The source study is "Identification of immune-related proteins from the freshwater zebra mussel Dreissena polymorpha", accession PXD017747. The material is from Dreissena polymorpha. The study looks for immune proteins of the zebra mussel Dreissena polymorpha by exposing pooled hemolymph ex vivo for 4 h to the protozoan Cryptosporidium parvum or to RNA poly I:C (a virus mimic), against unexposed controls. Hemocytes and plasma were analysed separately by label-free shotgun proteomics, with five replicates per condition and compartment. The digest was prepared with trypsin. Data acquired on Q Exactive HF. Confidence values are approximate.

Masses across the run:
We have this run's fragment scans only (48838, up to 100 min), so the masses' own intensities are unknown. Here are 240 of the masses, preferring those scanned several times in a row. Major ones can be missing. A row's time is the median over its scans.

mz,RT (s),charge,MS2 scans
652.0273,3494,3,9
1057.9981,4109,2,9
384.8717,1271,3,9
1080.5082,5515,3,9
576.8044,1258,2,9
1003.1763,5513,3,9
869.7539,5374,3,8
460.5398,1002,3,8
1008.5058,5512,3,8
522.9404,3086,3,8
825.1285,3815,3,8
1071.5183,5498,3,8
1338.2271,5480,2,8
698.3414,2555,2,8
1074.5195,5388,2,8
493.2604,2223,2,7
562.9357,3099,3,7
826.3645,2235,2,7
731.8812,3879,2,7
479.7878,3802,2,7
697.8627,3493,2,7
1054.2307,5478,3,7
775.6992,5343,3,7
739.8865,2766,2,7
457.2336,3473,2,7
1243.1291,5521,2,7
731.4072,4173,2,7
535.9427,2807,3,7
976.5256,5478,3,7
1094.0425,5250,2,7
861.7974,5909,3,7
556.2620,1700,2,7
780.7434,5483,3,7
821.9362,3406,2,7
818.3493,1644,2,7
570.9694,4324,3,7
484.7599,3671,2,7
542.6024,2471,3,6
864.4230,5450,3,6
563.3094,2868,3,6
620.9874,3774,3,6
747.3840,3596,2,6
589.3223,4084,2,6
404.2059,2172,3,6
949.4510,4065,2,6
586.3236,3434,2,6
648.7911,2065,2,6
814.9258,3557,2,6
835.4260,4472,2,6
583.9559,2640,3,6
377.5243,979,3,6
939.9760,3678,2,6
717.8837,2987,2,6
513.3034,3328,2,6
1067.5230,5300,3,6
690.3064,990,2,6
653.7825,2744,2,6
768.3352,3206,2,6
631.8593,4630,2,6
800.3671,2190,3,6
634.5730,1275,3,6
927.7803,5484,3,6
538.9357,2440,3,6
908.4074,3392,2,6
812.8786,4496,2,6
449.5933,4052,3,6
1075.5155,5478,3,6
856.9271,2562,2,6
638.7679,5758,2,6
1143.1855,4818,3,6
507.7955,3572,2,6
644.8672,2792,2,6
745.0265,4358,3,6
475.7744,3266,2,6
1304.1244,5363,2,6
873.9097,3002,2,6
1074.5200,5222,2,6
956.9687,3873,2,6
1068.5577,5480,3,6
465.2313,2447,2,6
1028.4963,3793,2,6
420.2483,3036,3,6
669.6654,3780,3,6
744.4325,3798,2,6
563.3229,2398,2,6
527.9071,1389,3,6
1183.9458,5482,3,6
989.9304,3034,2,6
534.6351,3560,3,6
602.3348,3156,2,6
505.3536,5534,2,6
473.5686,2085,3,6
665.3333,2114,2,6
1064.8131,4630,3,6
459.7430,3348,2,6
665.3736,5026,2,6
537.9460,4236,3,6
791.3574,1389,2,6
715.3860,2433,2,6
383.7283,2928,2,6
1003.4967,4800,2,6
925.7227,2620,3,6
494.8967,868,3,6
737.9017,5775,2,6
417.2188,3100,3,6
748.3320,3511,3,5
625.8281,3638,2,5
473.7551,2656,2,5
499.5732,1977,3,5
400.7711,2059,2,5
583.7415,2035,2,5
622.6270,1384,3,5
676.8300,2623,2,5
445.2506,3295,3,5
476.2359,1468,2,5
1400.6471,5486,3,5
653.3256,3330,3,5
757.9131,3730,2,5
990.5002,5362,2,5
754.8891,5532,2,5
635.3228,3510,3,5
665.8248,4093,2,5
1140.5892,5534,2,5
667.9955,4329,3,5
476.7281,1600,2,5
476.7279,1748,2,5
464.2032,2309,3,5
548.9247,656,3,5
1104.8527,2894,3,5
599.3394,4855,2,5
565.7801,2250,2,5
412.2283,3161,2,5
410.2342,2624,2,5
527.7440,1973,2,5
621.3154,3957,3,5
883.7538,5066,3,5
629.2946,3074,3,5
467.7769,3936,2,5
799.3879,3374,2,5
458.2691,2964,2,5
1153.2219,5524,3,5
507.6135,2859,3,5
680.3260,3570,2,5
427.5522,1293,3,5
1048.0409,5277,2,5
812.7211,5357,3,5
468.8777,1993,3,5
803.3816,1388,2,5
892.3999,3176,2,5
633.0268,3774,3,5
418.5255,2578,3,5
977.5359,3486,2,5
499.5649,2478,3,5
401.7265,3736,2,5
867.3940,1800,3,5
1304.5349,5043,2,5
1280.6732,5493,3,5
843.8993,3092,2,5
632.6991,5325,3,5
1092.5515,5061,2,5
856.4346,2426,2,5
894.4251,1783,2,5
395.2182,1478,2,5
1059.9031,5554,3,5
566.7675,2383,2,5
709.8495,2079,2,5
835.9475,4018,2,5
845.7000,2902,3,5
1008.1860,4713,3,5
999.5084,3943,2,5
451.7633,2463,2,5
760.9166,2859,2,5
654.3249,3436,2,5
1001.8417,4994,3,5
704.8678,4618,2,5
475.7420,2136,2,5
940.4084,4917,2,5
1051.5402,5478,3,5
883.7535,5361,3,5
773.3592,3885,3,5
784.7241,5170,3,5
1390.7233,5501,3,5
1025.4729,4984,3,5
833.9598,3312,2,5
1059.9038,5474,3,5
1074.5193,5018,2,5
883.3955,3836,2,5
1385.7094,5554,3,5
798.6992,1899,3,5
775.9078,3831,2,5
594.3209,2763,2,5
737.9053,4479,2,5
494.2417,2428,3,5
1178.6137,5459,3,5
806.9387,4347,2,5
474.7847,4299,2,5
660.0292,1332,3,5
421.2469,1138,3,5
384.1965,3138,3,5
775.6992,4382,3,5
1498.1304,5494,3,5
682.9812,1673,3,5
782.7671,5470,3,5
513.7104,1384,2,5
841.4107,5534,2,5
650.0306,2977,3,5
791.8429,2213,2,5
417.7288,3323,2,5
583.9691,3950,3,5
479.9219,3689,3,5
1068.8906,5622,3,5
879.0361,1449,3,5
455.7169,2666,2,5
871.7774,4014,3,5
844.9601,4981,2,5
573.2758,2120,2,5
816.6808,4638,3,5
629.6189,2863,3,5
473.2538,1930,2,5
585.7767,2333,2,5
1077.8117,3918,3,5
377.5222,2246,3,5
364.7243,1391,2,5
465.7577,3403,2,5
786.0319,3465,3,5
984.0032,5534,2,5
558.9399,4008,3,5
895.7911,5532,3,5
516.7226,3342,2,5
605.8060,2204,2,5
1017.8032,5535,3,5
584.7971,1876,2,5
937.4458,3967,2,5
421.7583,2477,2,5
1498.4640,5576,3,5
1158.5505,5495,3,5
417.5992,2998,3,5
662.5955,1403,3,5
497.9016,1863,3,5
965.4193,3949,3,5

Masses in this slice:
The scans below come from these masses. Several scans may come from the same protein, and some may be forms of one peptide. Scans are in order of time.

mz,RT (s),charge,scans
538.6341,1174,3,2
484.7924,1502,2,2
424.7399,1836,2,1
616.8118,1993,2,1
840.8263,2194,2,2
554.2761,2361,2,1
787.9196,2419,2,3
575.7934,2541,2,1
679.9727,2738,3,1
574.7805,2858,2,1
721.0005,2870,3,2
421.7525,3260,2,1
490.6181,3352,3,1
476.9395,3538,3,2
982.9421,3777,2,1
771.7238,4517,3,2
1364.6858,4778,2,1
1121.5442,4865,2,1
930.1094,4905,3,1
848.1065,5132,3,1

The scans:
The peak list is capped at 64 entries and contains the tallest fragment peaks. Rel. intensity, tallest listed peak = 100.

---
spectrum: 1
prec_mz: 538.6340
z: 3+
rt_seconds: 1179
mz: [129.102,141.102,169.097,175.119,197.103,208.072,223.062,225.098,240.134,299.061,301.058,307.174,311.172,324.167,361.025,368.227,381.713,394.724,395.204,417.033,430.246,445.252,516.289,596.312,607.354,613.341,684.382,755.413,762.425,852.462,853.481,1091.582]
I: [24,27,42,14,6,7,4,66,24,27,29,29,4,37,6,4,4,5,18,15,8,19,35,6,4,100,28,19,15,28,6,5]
ID: SHVAKPAAPAAPAAAQR (firm)
Labelled peaks:
175.12 → y1
445.25 → y4
516.29 → y5
613.34 → y6
307.17 → y6++
684.38 → y7
755.41 → y8
852.46 → y9
1091.58 → y12
225.10 → b2
324.17 → b3
395.20 → b4
762.43 → b8
381.71 → b8++
430.25 → b9++
596.31 → y6-NH3
197.10 → a2
141.10 → internal PA-CO
169.10 → internal PA
240.13 → internal PAA
311.17 → internal AAPA
368.23 → internal AKPA

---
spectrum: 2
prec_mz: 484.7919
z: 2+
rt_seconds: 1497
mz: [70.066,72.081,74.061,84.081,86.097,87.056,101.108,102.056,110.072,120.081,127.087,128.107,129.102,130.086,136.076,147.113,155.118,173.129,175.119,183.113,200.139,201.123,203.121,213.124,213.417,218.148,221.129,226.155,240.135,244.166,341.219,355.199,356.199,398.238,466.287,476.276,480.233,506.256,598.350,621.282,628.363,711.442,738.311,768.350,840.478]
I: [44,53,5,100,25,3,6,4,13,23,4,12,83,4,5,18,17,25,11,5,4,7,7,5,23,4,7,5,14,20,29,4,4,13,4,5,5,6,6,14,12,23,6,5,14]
ID: KELLSGPPK (firm)
Labelled peaks:
147.11 → y1
244.17 → y2
341.22 → y3
398.24 → y4
598.35 → y6
711.44 → y7
840.48 → y8
628.36 → b6
129.10 → y1-H2O
130.09 → y1-NH3
226.16 → y2-H2O
240.14 → b2-H2O
101.11 → a1
476.28 → p-NH3++
355.20 → internal LSGP
70.07 → immonium P
84.08 → immonium K-NH3
86.10 → immonium L/I
102.06 → immonium E

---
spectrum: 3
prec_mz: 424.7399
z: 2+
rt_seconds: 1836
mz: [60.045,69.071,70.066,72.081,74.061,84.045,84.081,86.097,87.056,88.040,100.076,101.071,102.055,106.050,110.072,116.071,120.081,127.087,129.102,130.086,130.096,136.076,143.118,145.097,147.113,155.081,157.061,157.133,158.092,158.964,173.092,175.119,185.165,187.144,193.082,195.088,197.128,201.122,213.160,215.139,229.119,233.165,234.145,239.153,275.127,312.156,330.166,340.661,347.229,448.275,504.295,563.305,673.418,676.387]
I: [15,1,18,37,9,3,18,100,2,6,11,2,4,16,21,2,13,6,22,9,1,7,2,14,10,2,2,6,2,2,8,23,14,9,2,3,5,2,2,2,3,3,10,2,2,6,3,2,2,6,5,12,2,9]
ID: ATIDTLSK (firm)
Labelled peaks:
147.11 → y1
234.15 → y2
347.23 → y3
448.28 → y4
563.31 → y5
676.39 → y6
173.09 → b2
129.10 → y1-H2O
130.09 → y1-NH3
155.08 → b2-H2O
145.10 → a2
312.16 → internal TID-H2O
330.17 → internal TID
60.05 → immonium S
74.06 → immonium T
84.08 → immonium K-NH3
86.10 → immonium L/I
88.04 → immonium D

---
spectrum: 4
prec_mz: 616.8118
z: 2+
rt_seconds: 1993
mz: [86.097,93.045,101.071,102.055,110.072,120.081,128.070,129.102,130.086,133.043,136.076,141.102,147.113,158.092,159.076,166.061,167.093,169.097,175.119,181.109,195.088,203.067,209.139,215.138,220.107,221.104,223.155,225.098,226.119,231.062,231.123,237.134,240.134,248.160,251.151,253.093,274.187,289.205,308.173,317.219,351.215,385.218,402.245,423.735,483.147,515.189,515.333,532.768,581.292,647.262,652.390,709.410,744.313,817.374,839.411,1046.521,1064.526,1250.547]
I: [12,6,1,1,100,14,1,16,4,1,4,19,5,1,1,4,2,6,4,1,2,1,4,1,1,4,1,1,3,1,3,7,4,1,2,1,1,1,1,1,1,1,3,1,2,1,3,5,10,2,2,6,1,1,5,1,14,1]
ID: APPQYEEVATK (firm)
Labelled peaks:
147.11 → y1
248.16 → y2
839.41 → y7
1064.53 → y9
532.77 → y9++
581.29 → y10++
169.10 → b2
129.10 → y1-H2O
130.09 → y1-NH3
1046.52 → y9-H2O
141.10 → a2
101.07 → immonium Q
102.06 → immonium E
136.08 → immonium Y

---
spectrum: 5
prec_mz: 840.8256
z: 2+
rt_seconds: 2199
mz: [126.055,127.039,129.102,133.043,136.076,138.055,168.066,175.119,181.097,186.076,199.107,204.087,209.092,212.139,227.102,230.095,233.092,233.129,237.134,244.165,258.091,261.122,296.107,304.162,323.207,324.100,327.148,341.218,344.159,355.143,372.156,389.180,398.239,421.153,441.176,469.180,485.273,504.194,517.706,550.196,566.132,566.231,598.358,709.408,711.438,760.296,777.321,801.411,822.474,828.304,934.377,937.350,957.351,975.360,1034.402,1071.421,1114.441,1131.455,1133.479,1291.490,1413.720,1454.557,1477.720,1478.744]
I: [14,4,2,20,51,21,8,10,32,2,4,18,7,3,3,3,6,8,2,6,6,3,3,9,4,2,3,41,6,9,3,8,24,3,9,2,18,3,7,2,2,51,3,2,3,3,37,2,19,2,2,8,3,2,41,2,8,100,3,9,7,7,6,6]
ID: EPYC[Carbamidomethyl]PPC[Carbamidomethyl]PSC[Carbamidomethyl]EER (firm)
Labelled peaks:
175.12 → y1
304.16 → y2
777.32 → y6
937.35 → y7
469.18 → y7++
1034.40 → y8
517.71 → y8++
1131.46 → y9
566.23 → y9++
1291.49 → y10
1454.56 → y11
227.10 → b2
550.20 → b4
760.30 → y6-NH3
209.09 → b2-H2O
372.16 → b3-H2O
199.11 → a2
230.10 → internal C[Carbamidomethyl]P-CO
233.13 → internal PY-CO
258.09 → internal C[Carbamidomethyl]P
261.12 → internal PY
296.11 → internal YC[Carbamidomethyl]-CO
324.10 → internal YC[Carbamidomethyl]
355.14 → internal C[Carbamidomethyl]PP
421.15 → internal PYC[Carbamidomethyl]
133.04 → immonium C(cam)
136.08 → immonium Y

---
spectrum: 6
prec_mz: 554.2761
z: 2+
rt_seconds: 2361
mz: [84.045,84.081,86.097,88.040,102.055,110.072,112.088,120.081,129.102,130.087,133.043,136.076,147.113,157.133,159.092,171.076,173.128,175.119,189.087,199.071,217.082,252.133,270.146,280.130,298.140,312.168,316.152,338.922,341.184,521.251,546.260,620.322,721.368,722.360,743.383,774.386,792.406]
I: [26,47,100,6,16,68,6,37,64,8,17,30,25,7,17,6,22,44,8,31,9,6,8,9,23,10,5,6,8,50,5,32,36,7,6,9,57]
ID: ESVATVMNTR (good)
Labelled peaks:
175.12 → y1
521.25 → y4
620.32 → y5
721.37 → y6
792.41 → y7
217.08 → b2
316.15 → b3
774.39 → y7-H2O
199.07 → b2-H2O
298.14 → b3-H2O
102.06 → a1
189.09 → a2
84.05 → immonium E-H2O
112.09 → immonium R-NH3

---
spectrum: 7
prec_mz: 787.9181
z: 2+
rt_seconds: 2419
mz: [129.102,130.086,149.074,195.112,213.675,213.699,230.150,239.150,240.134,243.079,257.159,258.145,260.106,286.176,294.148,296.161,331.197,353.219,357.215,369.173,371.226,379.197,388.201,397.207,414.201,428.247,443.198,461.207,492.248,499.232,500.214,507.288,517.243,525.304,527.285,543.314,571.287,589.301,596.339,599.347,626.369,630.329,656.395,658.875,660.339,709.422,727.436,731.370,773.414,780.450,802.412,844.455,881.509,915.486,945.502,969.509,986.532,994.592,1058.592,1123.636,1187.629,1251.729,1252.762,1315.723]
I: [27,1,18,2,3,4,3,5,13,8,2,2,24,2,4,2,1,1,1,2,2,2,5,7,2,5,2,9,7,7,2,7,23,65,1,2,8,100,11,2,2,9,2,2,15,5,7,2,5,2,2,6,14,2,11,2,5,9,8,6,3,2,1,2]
ID: MQKEITALAPPTM[Oxidation]K (firm)
Labelled peaks:
294.15 → y2
492.25 → y4
589.30 → y5
660.34 → y6
773.41 → y7
844.46 → y8
945.50 → y9
1058.59 → y10
1187.63 → y11
1315.72 → y12
260.11 → b2
388.20 → b3
517.24 → b4
630.33 → b5
731.37 → b6
802.41 → b7
915.49 → b8
986.53 → b9
129.10 → y1-H2O
130.09 → y1-NH3
230.15 → y2-CH4SO
331.20 → y3-CH4SO
428.25 → y4-CH4SO
525.30 → y5-CH4SO
571.29 → y5-H2O
596.34 → y6-CH4SO
709.42 → y7-CH4SO
881.51 → y9-CH4SO
994.59 → y10-CH4SO
1123.64 → y11-CH4SO
1251.73 → y12-CH4SO
243.08 → b2-NH3
499.23 → b4-H2O
500.21 → b4-NH3
969.51 → b9-NH3
195.11 → internal PP
240.13 → internal KE-H2O
257.16 → internal QK
258.15 → internal KE
286.18 → internal ITA
296.16 → internal PPT
353.22 → internal ALAP
357.22 → internal TALA
371.23 → internal KEI
443.20 → internal PPTM[Oxidation]

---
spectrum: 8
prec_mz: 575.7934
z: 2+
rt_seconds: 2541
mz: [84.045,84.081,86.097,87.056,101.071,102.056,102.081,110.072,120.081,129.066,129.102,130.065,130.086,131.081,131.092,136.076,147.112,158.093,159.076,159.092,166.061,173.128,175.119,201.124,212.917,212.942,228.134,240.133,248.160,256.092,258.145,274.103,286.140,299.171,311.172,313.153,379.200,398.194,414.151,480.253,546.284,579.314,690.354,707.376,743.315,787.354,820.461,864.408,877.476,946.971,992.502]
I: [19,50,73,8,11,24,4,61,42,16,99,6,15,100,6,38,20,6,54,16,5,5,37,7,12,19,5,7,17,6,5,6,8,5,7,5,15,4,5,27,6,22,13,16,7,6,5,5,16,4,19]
ID: SADGLQVTMTK (firm)
Labelled peaks:
147.11 → y1
248.16 → y2
379.20 → y3
480.25 → y4
579.31 → y5
707.38 → y6
820.46 → y7
877.48 → y8
992.50 → y9
159.08 → b2
274.10 → b3
129.10 → y1-H2O
130.09 → y1-NH3
690.35 → y6-NH3
256.09 → b3-H2O
131.08 → a2
173.13 → internal VT-CO
201.12 → internal VT
228.13 → internal QV
286.14 → internal DGL
299.17 → internal GLQ
84.05 → immonium Q-NH3
84.08 → immonium K-NH3
86.10 → immonium L/I
101.07 → immonium Q

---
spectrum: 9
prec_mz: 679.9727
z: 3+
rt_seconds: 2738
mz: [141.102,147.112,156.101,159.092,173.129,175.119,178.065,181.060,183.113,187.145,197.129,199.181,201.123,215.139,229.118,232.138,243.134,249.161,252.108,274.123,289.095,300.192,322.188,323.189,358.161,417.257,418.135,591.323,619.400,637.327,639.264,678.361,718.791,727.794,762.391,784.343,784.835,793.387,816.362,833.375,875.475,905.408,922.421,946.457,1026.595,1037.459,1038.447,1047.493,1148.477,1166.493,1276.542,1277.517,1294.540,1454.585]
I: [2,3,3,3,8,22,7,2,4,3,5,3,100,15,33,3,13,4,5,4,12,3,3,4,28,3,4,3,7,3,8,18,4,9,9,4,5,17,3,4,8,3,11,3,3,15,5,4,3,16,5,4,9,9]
ID: DIEIIC[Carbamidomethyl]QEDEDSSSNKR (firm)
Labelled peaks:
175.12 → y1
417.26 → y3
591.32 → y5
678.36 → y6
793.39 → y7
922.42 → y8
1037.46 → y9
1166.49 → y10
1294.54 → y11
1454.59 → y12
727.79 → y12++
784.34 → y13++
905.41 → y15++
229.12 → b2
358.16 → b3
1148.48 → y10-H2O
1276.54 → y11-H2O
1277.52 → y11-NH3
639.26 → y11-NH3++
718.79 → y12-H2O++
201.12 → a2
215.14 → internal IE-CO
243.13 → internal IE
274.12 → internal IC[Carbamidomethyl]
289.10 → internal C[Carbamidomethyl]Q

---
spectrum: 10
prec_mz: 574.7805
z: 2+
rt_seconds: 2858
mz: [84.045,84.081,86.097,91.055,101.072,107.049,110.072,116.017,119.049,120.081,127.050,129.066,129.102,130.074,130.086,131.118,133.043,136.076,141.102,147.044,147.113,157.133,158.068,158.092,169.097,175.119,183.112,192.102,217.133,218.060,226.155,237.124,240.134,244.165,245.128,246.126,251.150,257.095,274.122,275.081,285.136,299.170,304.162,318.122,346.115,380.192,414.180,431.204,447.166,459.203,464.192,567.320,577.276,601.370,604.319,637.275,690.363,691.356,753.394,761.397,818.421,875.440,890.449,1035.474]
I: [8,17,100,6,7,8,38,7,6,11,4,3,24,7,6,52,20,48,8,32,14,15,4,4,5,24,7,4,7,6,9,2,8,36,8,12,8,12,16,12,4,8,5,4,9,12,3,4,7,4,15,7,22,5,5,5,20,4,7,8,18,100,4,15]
ID: LC[Carbamidomethyl]GGALLC[Carbamidomethyl]ER (firm)
Labelled peaks:
175.12 → y1
304.16 → y2
464.19 → y3
577.28 → y4
690.36 → y5
761.40 → y6
818.42 → y7
875.44 → y8
1035.47 → y9
274.12 → b2
459.20 → b5
158.09 → y1-NH3
447.17 → y3-NH3
246.13 → a2
431.20 → a5
101.07 → internal GA-CO
129.07 → internal GA
218.06 → internal C[Carbamidomethyl]G
275.08 → internal C[Carbamidomethyl]GG
299.17 → internal GGAL
346.12 → internal C[Carbamidomethyl]GGA
84.05 → immonium E-H2O
86.10 → immonium L/I
133.04 → immonium C(cam)

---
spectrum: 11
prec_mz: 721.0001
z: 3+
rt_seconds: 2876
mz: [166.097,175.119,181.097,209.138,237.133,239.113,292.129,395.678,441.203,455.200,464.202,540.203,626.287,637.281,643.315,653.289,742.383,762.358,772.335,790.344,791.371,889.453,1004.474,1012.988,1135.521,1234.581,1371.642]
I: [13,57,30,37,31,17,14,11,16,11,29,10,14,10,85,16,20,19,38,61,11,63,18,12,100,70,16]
ID: no peptide assigned

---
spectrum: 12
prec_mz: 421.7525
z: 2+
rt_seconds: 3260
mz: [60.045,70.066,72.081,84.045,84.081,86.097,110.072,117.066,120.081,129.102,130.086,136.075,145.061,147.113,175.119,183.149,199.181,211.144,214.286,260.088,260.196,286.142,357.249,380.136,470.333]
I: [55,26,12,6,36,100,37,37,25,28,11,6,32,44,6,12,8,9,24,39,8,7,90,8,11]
ID: SGDLLPLK (tentative); or SGDILPLK (tentative)
Leucine and isoleucine cannot be told apart here.
Labelled peaks for the first candidate:
147.11 → y1
260.20 → y2
357.25 → y3
470.33 → y4
145.06 → b2
260.09 → b3
129.10 → y1-H2O
130.09 → y1-NH3
60.05 → a1
117.07 → a2
183.15 → internal LP-CO
211.14 → internal LP
286.14 → internal GDL
70.07 → immonium P
84.08 → immonium K-NH3
86.10 → immonium L/I

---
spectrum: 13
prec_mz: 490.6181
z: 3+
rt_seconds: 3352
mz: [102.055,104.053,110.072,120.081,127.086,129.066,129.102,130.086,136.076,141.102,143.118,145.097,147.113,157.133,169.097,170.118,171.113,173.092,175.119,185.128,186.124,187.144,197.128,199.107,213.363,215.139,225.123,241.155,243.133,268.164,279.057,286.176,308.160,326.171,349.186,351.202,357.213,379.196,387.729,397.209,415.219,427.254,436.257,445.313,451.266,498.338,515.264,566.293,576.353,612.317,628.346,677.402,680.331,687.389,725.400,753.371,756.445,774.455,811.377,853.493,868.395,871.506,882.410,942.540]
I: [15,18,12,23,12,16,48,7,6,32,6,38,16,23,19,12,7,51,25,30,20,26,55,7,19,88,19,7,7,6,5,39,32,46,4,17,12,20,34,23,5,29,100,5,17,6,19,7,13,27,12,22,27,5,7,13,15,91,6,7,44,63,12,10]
ID: EITALAPPTMK[Carbamidomethyl]IK (fair)
Labelled peaks:
147.11 → y1
445.31 → y3
576.35 → y4
677.40 → y5
774.46 → y6
387.73 → y6++
871.51 → y7
436.26 → y7++
942.54 → y8
243.13 → b2
415.22 → b4
129.10 → y1-H2O
130.09 → y1-NH3
756.45 → y6-H2O
853.49 → y7-H2O
427.25 → y7-H2O++
225.12 → b2-H2O
326.17 → b3-H2O
397.21 → b4-H2O
102.06 → a1
215.14 → a2
141.10 → internal AP-CO
145.10 → internal TA-CO
157.13 → internal AL-CO
169.10 → internal AP
171.11 → internal PT-CO
173.09 → internal TA
185.13 → internal AL
199.11 → internal PT
268.16 → internal ITA-H2O
286.18 → internal ITA
357.21 → internal TALA
515.26 → internal PTMK[Carbamidomethyl]
612.32 → internal PPTMK[Carbamidomethyl]
628.35 → internal PTMK[Carbamidomethyl]I
725.40 → internal PPTMK[Carbamidomethyl]I
104.05 → immonium M

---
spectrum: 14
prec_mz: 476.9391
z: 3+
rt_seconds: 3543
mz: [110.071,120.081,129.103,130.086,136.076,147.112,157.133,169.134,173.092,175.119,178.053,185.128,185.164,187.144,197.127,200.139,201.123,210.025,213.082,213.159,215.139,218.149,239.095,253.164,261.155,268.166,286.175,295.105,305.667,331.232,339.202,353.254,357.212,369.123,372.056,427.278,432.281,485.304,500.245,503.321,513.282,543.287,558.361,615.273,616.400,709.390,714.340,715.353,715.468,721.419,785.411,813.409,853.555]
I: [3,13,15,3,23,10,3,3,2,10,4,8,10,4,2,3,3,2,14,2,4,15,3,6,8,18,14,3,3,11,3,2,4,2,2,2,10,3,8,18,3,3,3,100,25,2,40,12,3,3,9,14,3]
ID: IRDDDVVLATLAK (firm)
Labelled peaks:
147.11 → y1
218.15 → y2
331.23 → y3
432.28 → y4
503.32 → y5
616.40 → y6
715.47 → y7
500.25 → b4
615.27 → b5
714.34 → b6
813.41 → b7
129.10 → y1-H2O
130.09 → y1-NH3
200.14 → y2-H2O
201.12 → y2-NH3
485.30 → y5-H2O
253.16 → b2-NH3
785.41 → a7
157.13 → internal LA-CO
173.09 → internal AT
185.13 → internal LA
185.16 → internal VL-CO
187.14 → internal TL-CO
197.13 → internal TL-H2O
213.16 → internal VL
215.14 → internal TL
268.17 → internal LAT-H2O
286.18 → internal LAT
357.21 → internal ATLA

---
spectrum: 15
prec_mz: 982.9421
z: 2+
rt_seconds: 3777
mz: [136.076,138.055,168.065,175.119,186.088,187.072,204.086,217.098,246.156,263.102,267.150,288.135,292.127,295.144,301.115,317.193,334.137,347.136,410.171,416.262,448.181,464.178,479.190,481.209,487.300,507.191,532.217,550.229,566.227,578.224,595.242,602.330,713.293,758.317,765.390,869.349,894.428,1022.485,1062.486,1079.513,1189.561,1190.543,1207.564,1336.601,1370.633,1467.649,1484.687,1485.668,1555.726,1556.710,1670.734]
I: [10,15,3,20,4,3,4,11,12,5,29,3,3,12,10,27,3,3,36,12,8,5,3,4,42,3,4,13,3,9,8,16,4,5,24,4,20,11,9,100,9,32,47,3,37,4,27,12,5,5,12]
ID: FFDANYQGQEYDAVAAR (firm)
Labelled peaks:
175.12 → y1
246.16 → y2
317.19 → y3
416.26 → y4
487.30 → y5
602.33 → y6
765.39 → y7
894.43 → y8
1022.49 → y9
1079.51 → y10
1207.56 → y11
1370.63 → y12
1484.69 → y13
1555.73 → y14
1670.73 → y15
295.14 → b2
410.17 → b3
481.21 → b4
595.24 → b5
758.32 → b6
1062.49 → y10-NH3
1189.56 → y11-H2O
1190.54 → y11-NH3
1467.65 → y13-NH3
578.22 → b5-NH3
869.35 → b7-NH3
267.15 → a2
186.09 → internal AN
187.07 → internal DA
263.10 → internal FD
292.13 → internal YQ
301.12 → internal DAN
334.14 → internal FDA
448.18 → internal FDAN
464.18 → internal DANY
136.08 → immonium Y

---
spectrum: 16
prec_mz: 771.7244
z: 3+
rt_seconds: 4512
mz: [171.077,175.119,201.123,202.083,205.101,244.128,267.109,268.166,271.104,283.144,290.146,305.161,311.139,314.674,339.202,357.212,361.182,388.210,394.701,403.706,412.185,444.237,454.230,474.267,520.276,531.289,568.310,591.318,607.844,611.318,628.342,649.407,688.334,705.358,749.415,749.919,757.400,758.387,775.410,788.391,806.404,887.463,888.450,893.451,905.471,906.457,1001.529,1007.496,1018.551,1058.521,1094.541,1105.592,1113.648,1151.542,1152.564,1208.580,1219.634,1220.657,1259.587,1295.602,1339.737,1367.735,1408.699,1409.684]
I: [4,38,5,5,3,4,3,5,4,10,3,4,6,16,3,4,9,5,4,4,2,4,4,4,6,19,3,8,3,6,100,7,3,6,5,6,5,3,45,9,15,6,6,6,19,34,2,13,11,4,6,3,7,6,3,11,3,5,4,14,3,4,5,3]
ID: KDLYANTVLSGGSTMFPGIADR (firm)
Labelled peaks:
175.12 → y1
290.15 → y2
361.18 → y3
474.27 → y4
531.29 → y5
628.34 → y6
314.67 → y6++
775.41 → y7
388.21 → y7++
906.46 → y8
1007.50 → y9
1094.54 → y10
1151.54 → y11
1208.58 → y12
1295.60 → y13
1408.70 → y14
244.13 → b2
357.21 → b3
520.28 → b4
591.32 → b5
705.36 → b6
806.40 → b7
403.71 → b7++
905.47 → b8
1018.55 → b9
1105.59 → b10
1219.63 → b12
611.32 → y6-NH3
757.40 → y7-H2O
758.39 → y7-NH3
339.20 → b3-H2O
688.33 → b6-NH3
788.39 → b7-H2O
394.70 → b7-H2O++
887.46 → b8-H2O
888.45 → b8-NH3
444.24 → b8-H2O++
1001.53 → b9-NH3
201.12 → internal TV
202.08 → internal SGG
268.17 → internal PGI
454.23 → internal PGIAD
Apparently also in the isolation window: FYTPLRDTLLFR [z=2] - b2 311.14, b3 412.19, y5 649.41, b7 893.45, b11 1367.74

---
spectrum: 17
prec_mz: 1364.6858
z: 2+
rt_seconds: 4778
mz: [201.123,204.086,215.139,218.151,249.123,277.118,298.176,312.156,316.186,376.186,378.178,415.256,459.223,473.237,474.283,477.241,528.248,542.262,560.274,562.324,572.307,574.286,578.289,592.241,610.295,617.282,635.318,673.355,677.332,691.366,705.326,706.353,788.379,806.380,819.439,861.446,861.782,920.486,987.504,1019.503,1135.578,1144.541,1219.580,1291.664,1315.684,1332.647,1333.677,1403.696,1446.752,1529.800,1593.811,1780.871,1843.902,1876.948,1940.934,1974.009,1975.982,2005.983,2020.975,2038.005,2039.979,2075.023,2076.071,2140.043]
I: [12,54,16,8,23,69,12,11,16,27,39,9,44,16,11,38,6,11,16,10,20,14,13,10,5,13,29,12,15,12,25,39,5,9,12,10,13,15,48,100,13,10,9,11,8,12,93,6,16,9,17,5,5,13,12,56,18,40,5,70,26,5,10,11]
ID: none found

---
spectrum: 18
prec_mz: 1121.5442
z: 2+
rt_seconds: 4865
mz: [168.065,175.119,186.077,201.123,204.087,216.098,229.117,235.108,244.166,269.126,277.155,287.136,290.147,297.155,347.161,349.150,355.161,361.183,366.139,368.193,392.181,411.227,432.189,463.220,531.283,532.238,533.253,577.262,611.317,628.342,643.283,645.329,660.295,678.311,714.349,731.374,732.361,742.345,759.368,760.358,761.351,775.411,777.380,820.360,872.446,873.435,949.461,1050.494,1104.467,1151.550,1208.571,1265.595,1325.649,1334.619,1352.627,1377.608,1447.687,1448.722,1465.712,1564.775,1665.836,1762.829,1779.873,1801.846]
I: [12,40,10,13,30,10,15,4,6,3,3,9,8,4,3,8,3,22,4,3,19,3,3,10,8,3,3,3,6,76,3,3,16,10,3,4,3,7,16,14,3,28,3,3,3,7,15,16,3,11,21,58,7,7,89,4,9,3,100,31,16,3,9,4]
Relative to scan 16, this peptide measures about 71.08 Da lighter. Shared peaks include that scan's y1, y2, y3, y5, y6 and y7.
ID: DLYANTVLSGGSTM[Carbamidomethyl]FPGIADR (fair)
Labelled peaks:
175.12 → y1
290.15 → y2
361.18 → y3
531.28 → y5
628.34 → y6
775.41 → y7
1151.55 → y10
1208.57 → y11
1265.60 → y12
1352.63 → y13
1465.71 → y14
1564.78 → y15
1665.84 → y16
1779.87 → y17
229.12 → b2
392.18 → b3
463.22 → b4
577.26 → b5
678.31 → b6
777.38 → b7
611.32 → y6-NH3
1334.62 → y13-H2O
1447.69 → y14-H2O
1762.83 → y17-NH3
660.30 → b6-H2O
759.37 → b7-H2O
760.36 → b7-NH3
872.45 → b8-H2O
873.44 → b8-NH3
201.12 → a2
216.10 → internal NT
235.11 → internal YA
269.13 → internal ANT-H2O
277.16 → internal LY
287.14 → internal ANT
349.15 → internal YAN

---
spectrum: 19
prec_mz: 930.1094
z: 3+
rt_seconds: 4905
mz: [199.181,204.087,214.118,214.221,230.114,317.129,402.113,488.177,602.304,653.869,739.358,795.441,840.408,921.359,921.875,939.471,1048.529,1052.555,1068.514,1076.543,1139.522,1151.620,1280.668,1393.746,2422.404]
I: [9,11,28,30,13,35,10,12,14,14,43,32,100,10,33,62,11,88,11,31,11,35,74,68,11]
ID: NAMDGFGTNEDEIIEVLVTHNNAQR with an M+1 precursor (good)
Labelled peaks:
602.30 → y5
739.36 → y6
840.41 → y7
939.47 → y8
1052.56 → y9
1151.62 → y10
1280.67 → y11
1393.75 → y12
1076.54 → y19++
317.13 → b3

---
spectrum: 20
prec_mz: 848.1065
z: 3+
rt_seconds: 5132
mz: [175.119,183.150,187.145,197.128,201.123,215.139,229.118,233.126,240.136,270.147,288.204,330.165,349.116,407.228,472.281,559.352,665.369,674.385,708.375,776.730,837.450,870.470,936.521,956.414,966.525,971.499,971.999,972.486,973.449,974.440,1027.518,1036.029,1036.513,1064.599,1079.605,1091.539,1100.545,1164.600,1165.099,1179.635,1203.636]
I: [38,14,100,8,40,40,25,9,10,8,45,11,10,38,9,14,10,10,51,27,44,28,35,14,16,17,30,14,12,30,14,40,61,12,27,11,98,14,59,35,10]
ID: TLKEESDIFREDISTLFTELR (firm)
Labelled peaks:
175.12 → y1
288.20 → y2
665.37 → y5
966.53 → y8
1079.61 → y9
870.47 → y14++
971.50 → y16++
1036.03 → y17++
1100.55 → y18++
1164.60 → y19++
776.73 → y19+++
215.14 → b2
472.28 → b4
1027.52 → y17-NH3++
1091.54 → y18-H2O++
197.13 → b2-H2O
187.15 → a2
201.12 → internal IS
229.12 → internal DI
972.00 → y16++ iso1

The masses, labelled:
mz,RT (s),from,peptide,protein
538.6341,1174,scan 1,SHVAKPAAPAAPAAAQR,Microtubule-associated protein RP/EB family member 1 (A0A9D4J7I1)
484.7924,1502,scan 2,KELLSGPPK,Peptidase S1 domain-containing protein (A0A9D4FGA7)
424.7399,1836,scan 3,ATIDTLSK,IF rod domain-containing protein (A0A9D4FB47)
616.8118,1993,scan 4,APPQYEEVATK,Protein-glucosylgalactosylhydroxylysine glucosidase (A0A9D4L912)
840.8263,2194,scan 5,EPYC[Carbamidomethyl]PPC[Carbamidomethyl]PSC[Carbamidomethyl]EER,Uncharacterized protein (A0A9D4G6M0)
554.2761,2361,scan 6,ESVATVMNTR,IF rod domain-containing protein (A0A9D4FB47)
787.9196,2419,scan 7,MQKEITALAPPTM[Oxidation]K,Actin (A0A9D4KZI6)
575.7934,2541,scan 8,SADGLQVTMTK,a variant or close relative of Uncharacterized protein (A0A9D4REV8)
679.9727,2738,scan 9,DIEIIC[Carbamidomethyl]QEDEDSSSNKR,Microtubule-associated protein RP/EB family member 1 (A0A9D4J7I1)
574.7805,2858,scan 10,LC[Carbamidomethyl]GGALLC[Carbamidomethyl]ER,Peptidase S1 domain-containing protein (A0A9D4FGA7)
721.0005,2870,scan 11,unknown,-
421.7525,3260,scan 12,SGDLLPLK (I or L uncertain),Uncharacterized protein (A0A9D4REV8)
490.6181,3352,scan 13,EITALAPPTMK[Carbamidomethyl]IK (uncertain),"Actin (A0A9D4KZI6), if the peptide is right"
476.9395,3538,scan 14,IRDDDVVLATLAK,Sulfotransferase domain-containing protein (A0A9D4I0C9)
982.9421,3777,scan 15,FFDANYQGQEYDAVAAR,Microtubule-associated protein RP/EB family member 1 (A0A9D4J7I1)
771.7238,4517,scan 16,KDLYANTVLSGGSTMFPGIADR,Actin (A0A9D4KZI6)
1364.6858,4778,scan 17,unknown,-
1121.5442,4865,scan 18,DLYANTVLSGGSTM[Carbamidomethyl]FPGIADR (uncertain),"Actin (A0A9D4KZI6), if the peptide is right"
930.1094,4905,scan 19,NAMDGFGTNEDEIIEVLVTHNNAQR with an M+1 precursor,Annexin (A0A9D4EHH8)
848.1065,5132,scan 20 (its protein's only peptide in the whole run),TLKEESDIFREDISTLFTELR,Fibrinogen C-terminal domain-containing protein (A0A9D4F8G9) (rests on one peptide)

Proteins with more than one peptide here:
- Scans 1, 9 and 15: 3 peptides of Microtubule-associated protein RP/EB family member 1 (DPMN_155014, A0A9D4J7I1). These scans cover residues 114-130, 151-167 and 239-255 of its 282 residues.
- Scans 2 and 10: 2 peptides of Peptidase S1 domain-containing protein (DPMN_149688, A0A9D4FGA7). These scans cover residues 153-161 and 199-208 of its 513 residues.
- Scans 3 and 6: 2 peptides of IF rod domain-containing protein (DPMN_148572, A0A9D4FB47). These scans cover residues 69-78 and 140-147 of its 169 residues.
- Scans 7 and 16: 2 peptides of Actin (DPMN_090930, A0A9D4KZI6). These scans cover residues 292-327 of its 376 residues. Scans 13 and 18 may belong here too.
- Scans 8 and 12: 2 peptides of Uncharacterized protein (DPMN_029014, A0A9D4REV8) or of its close relatives.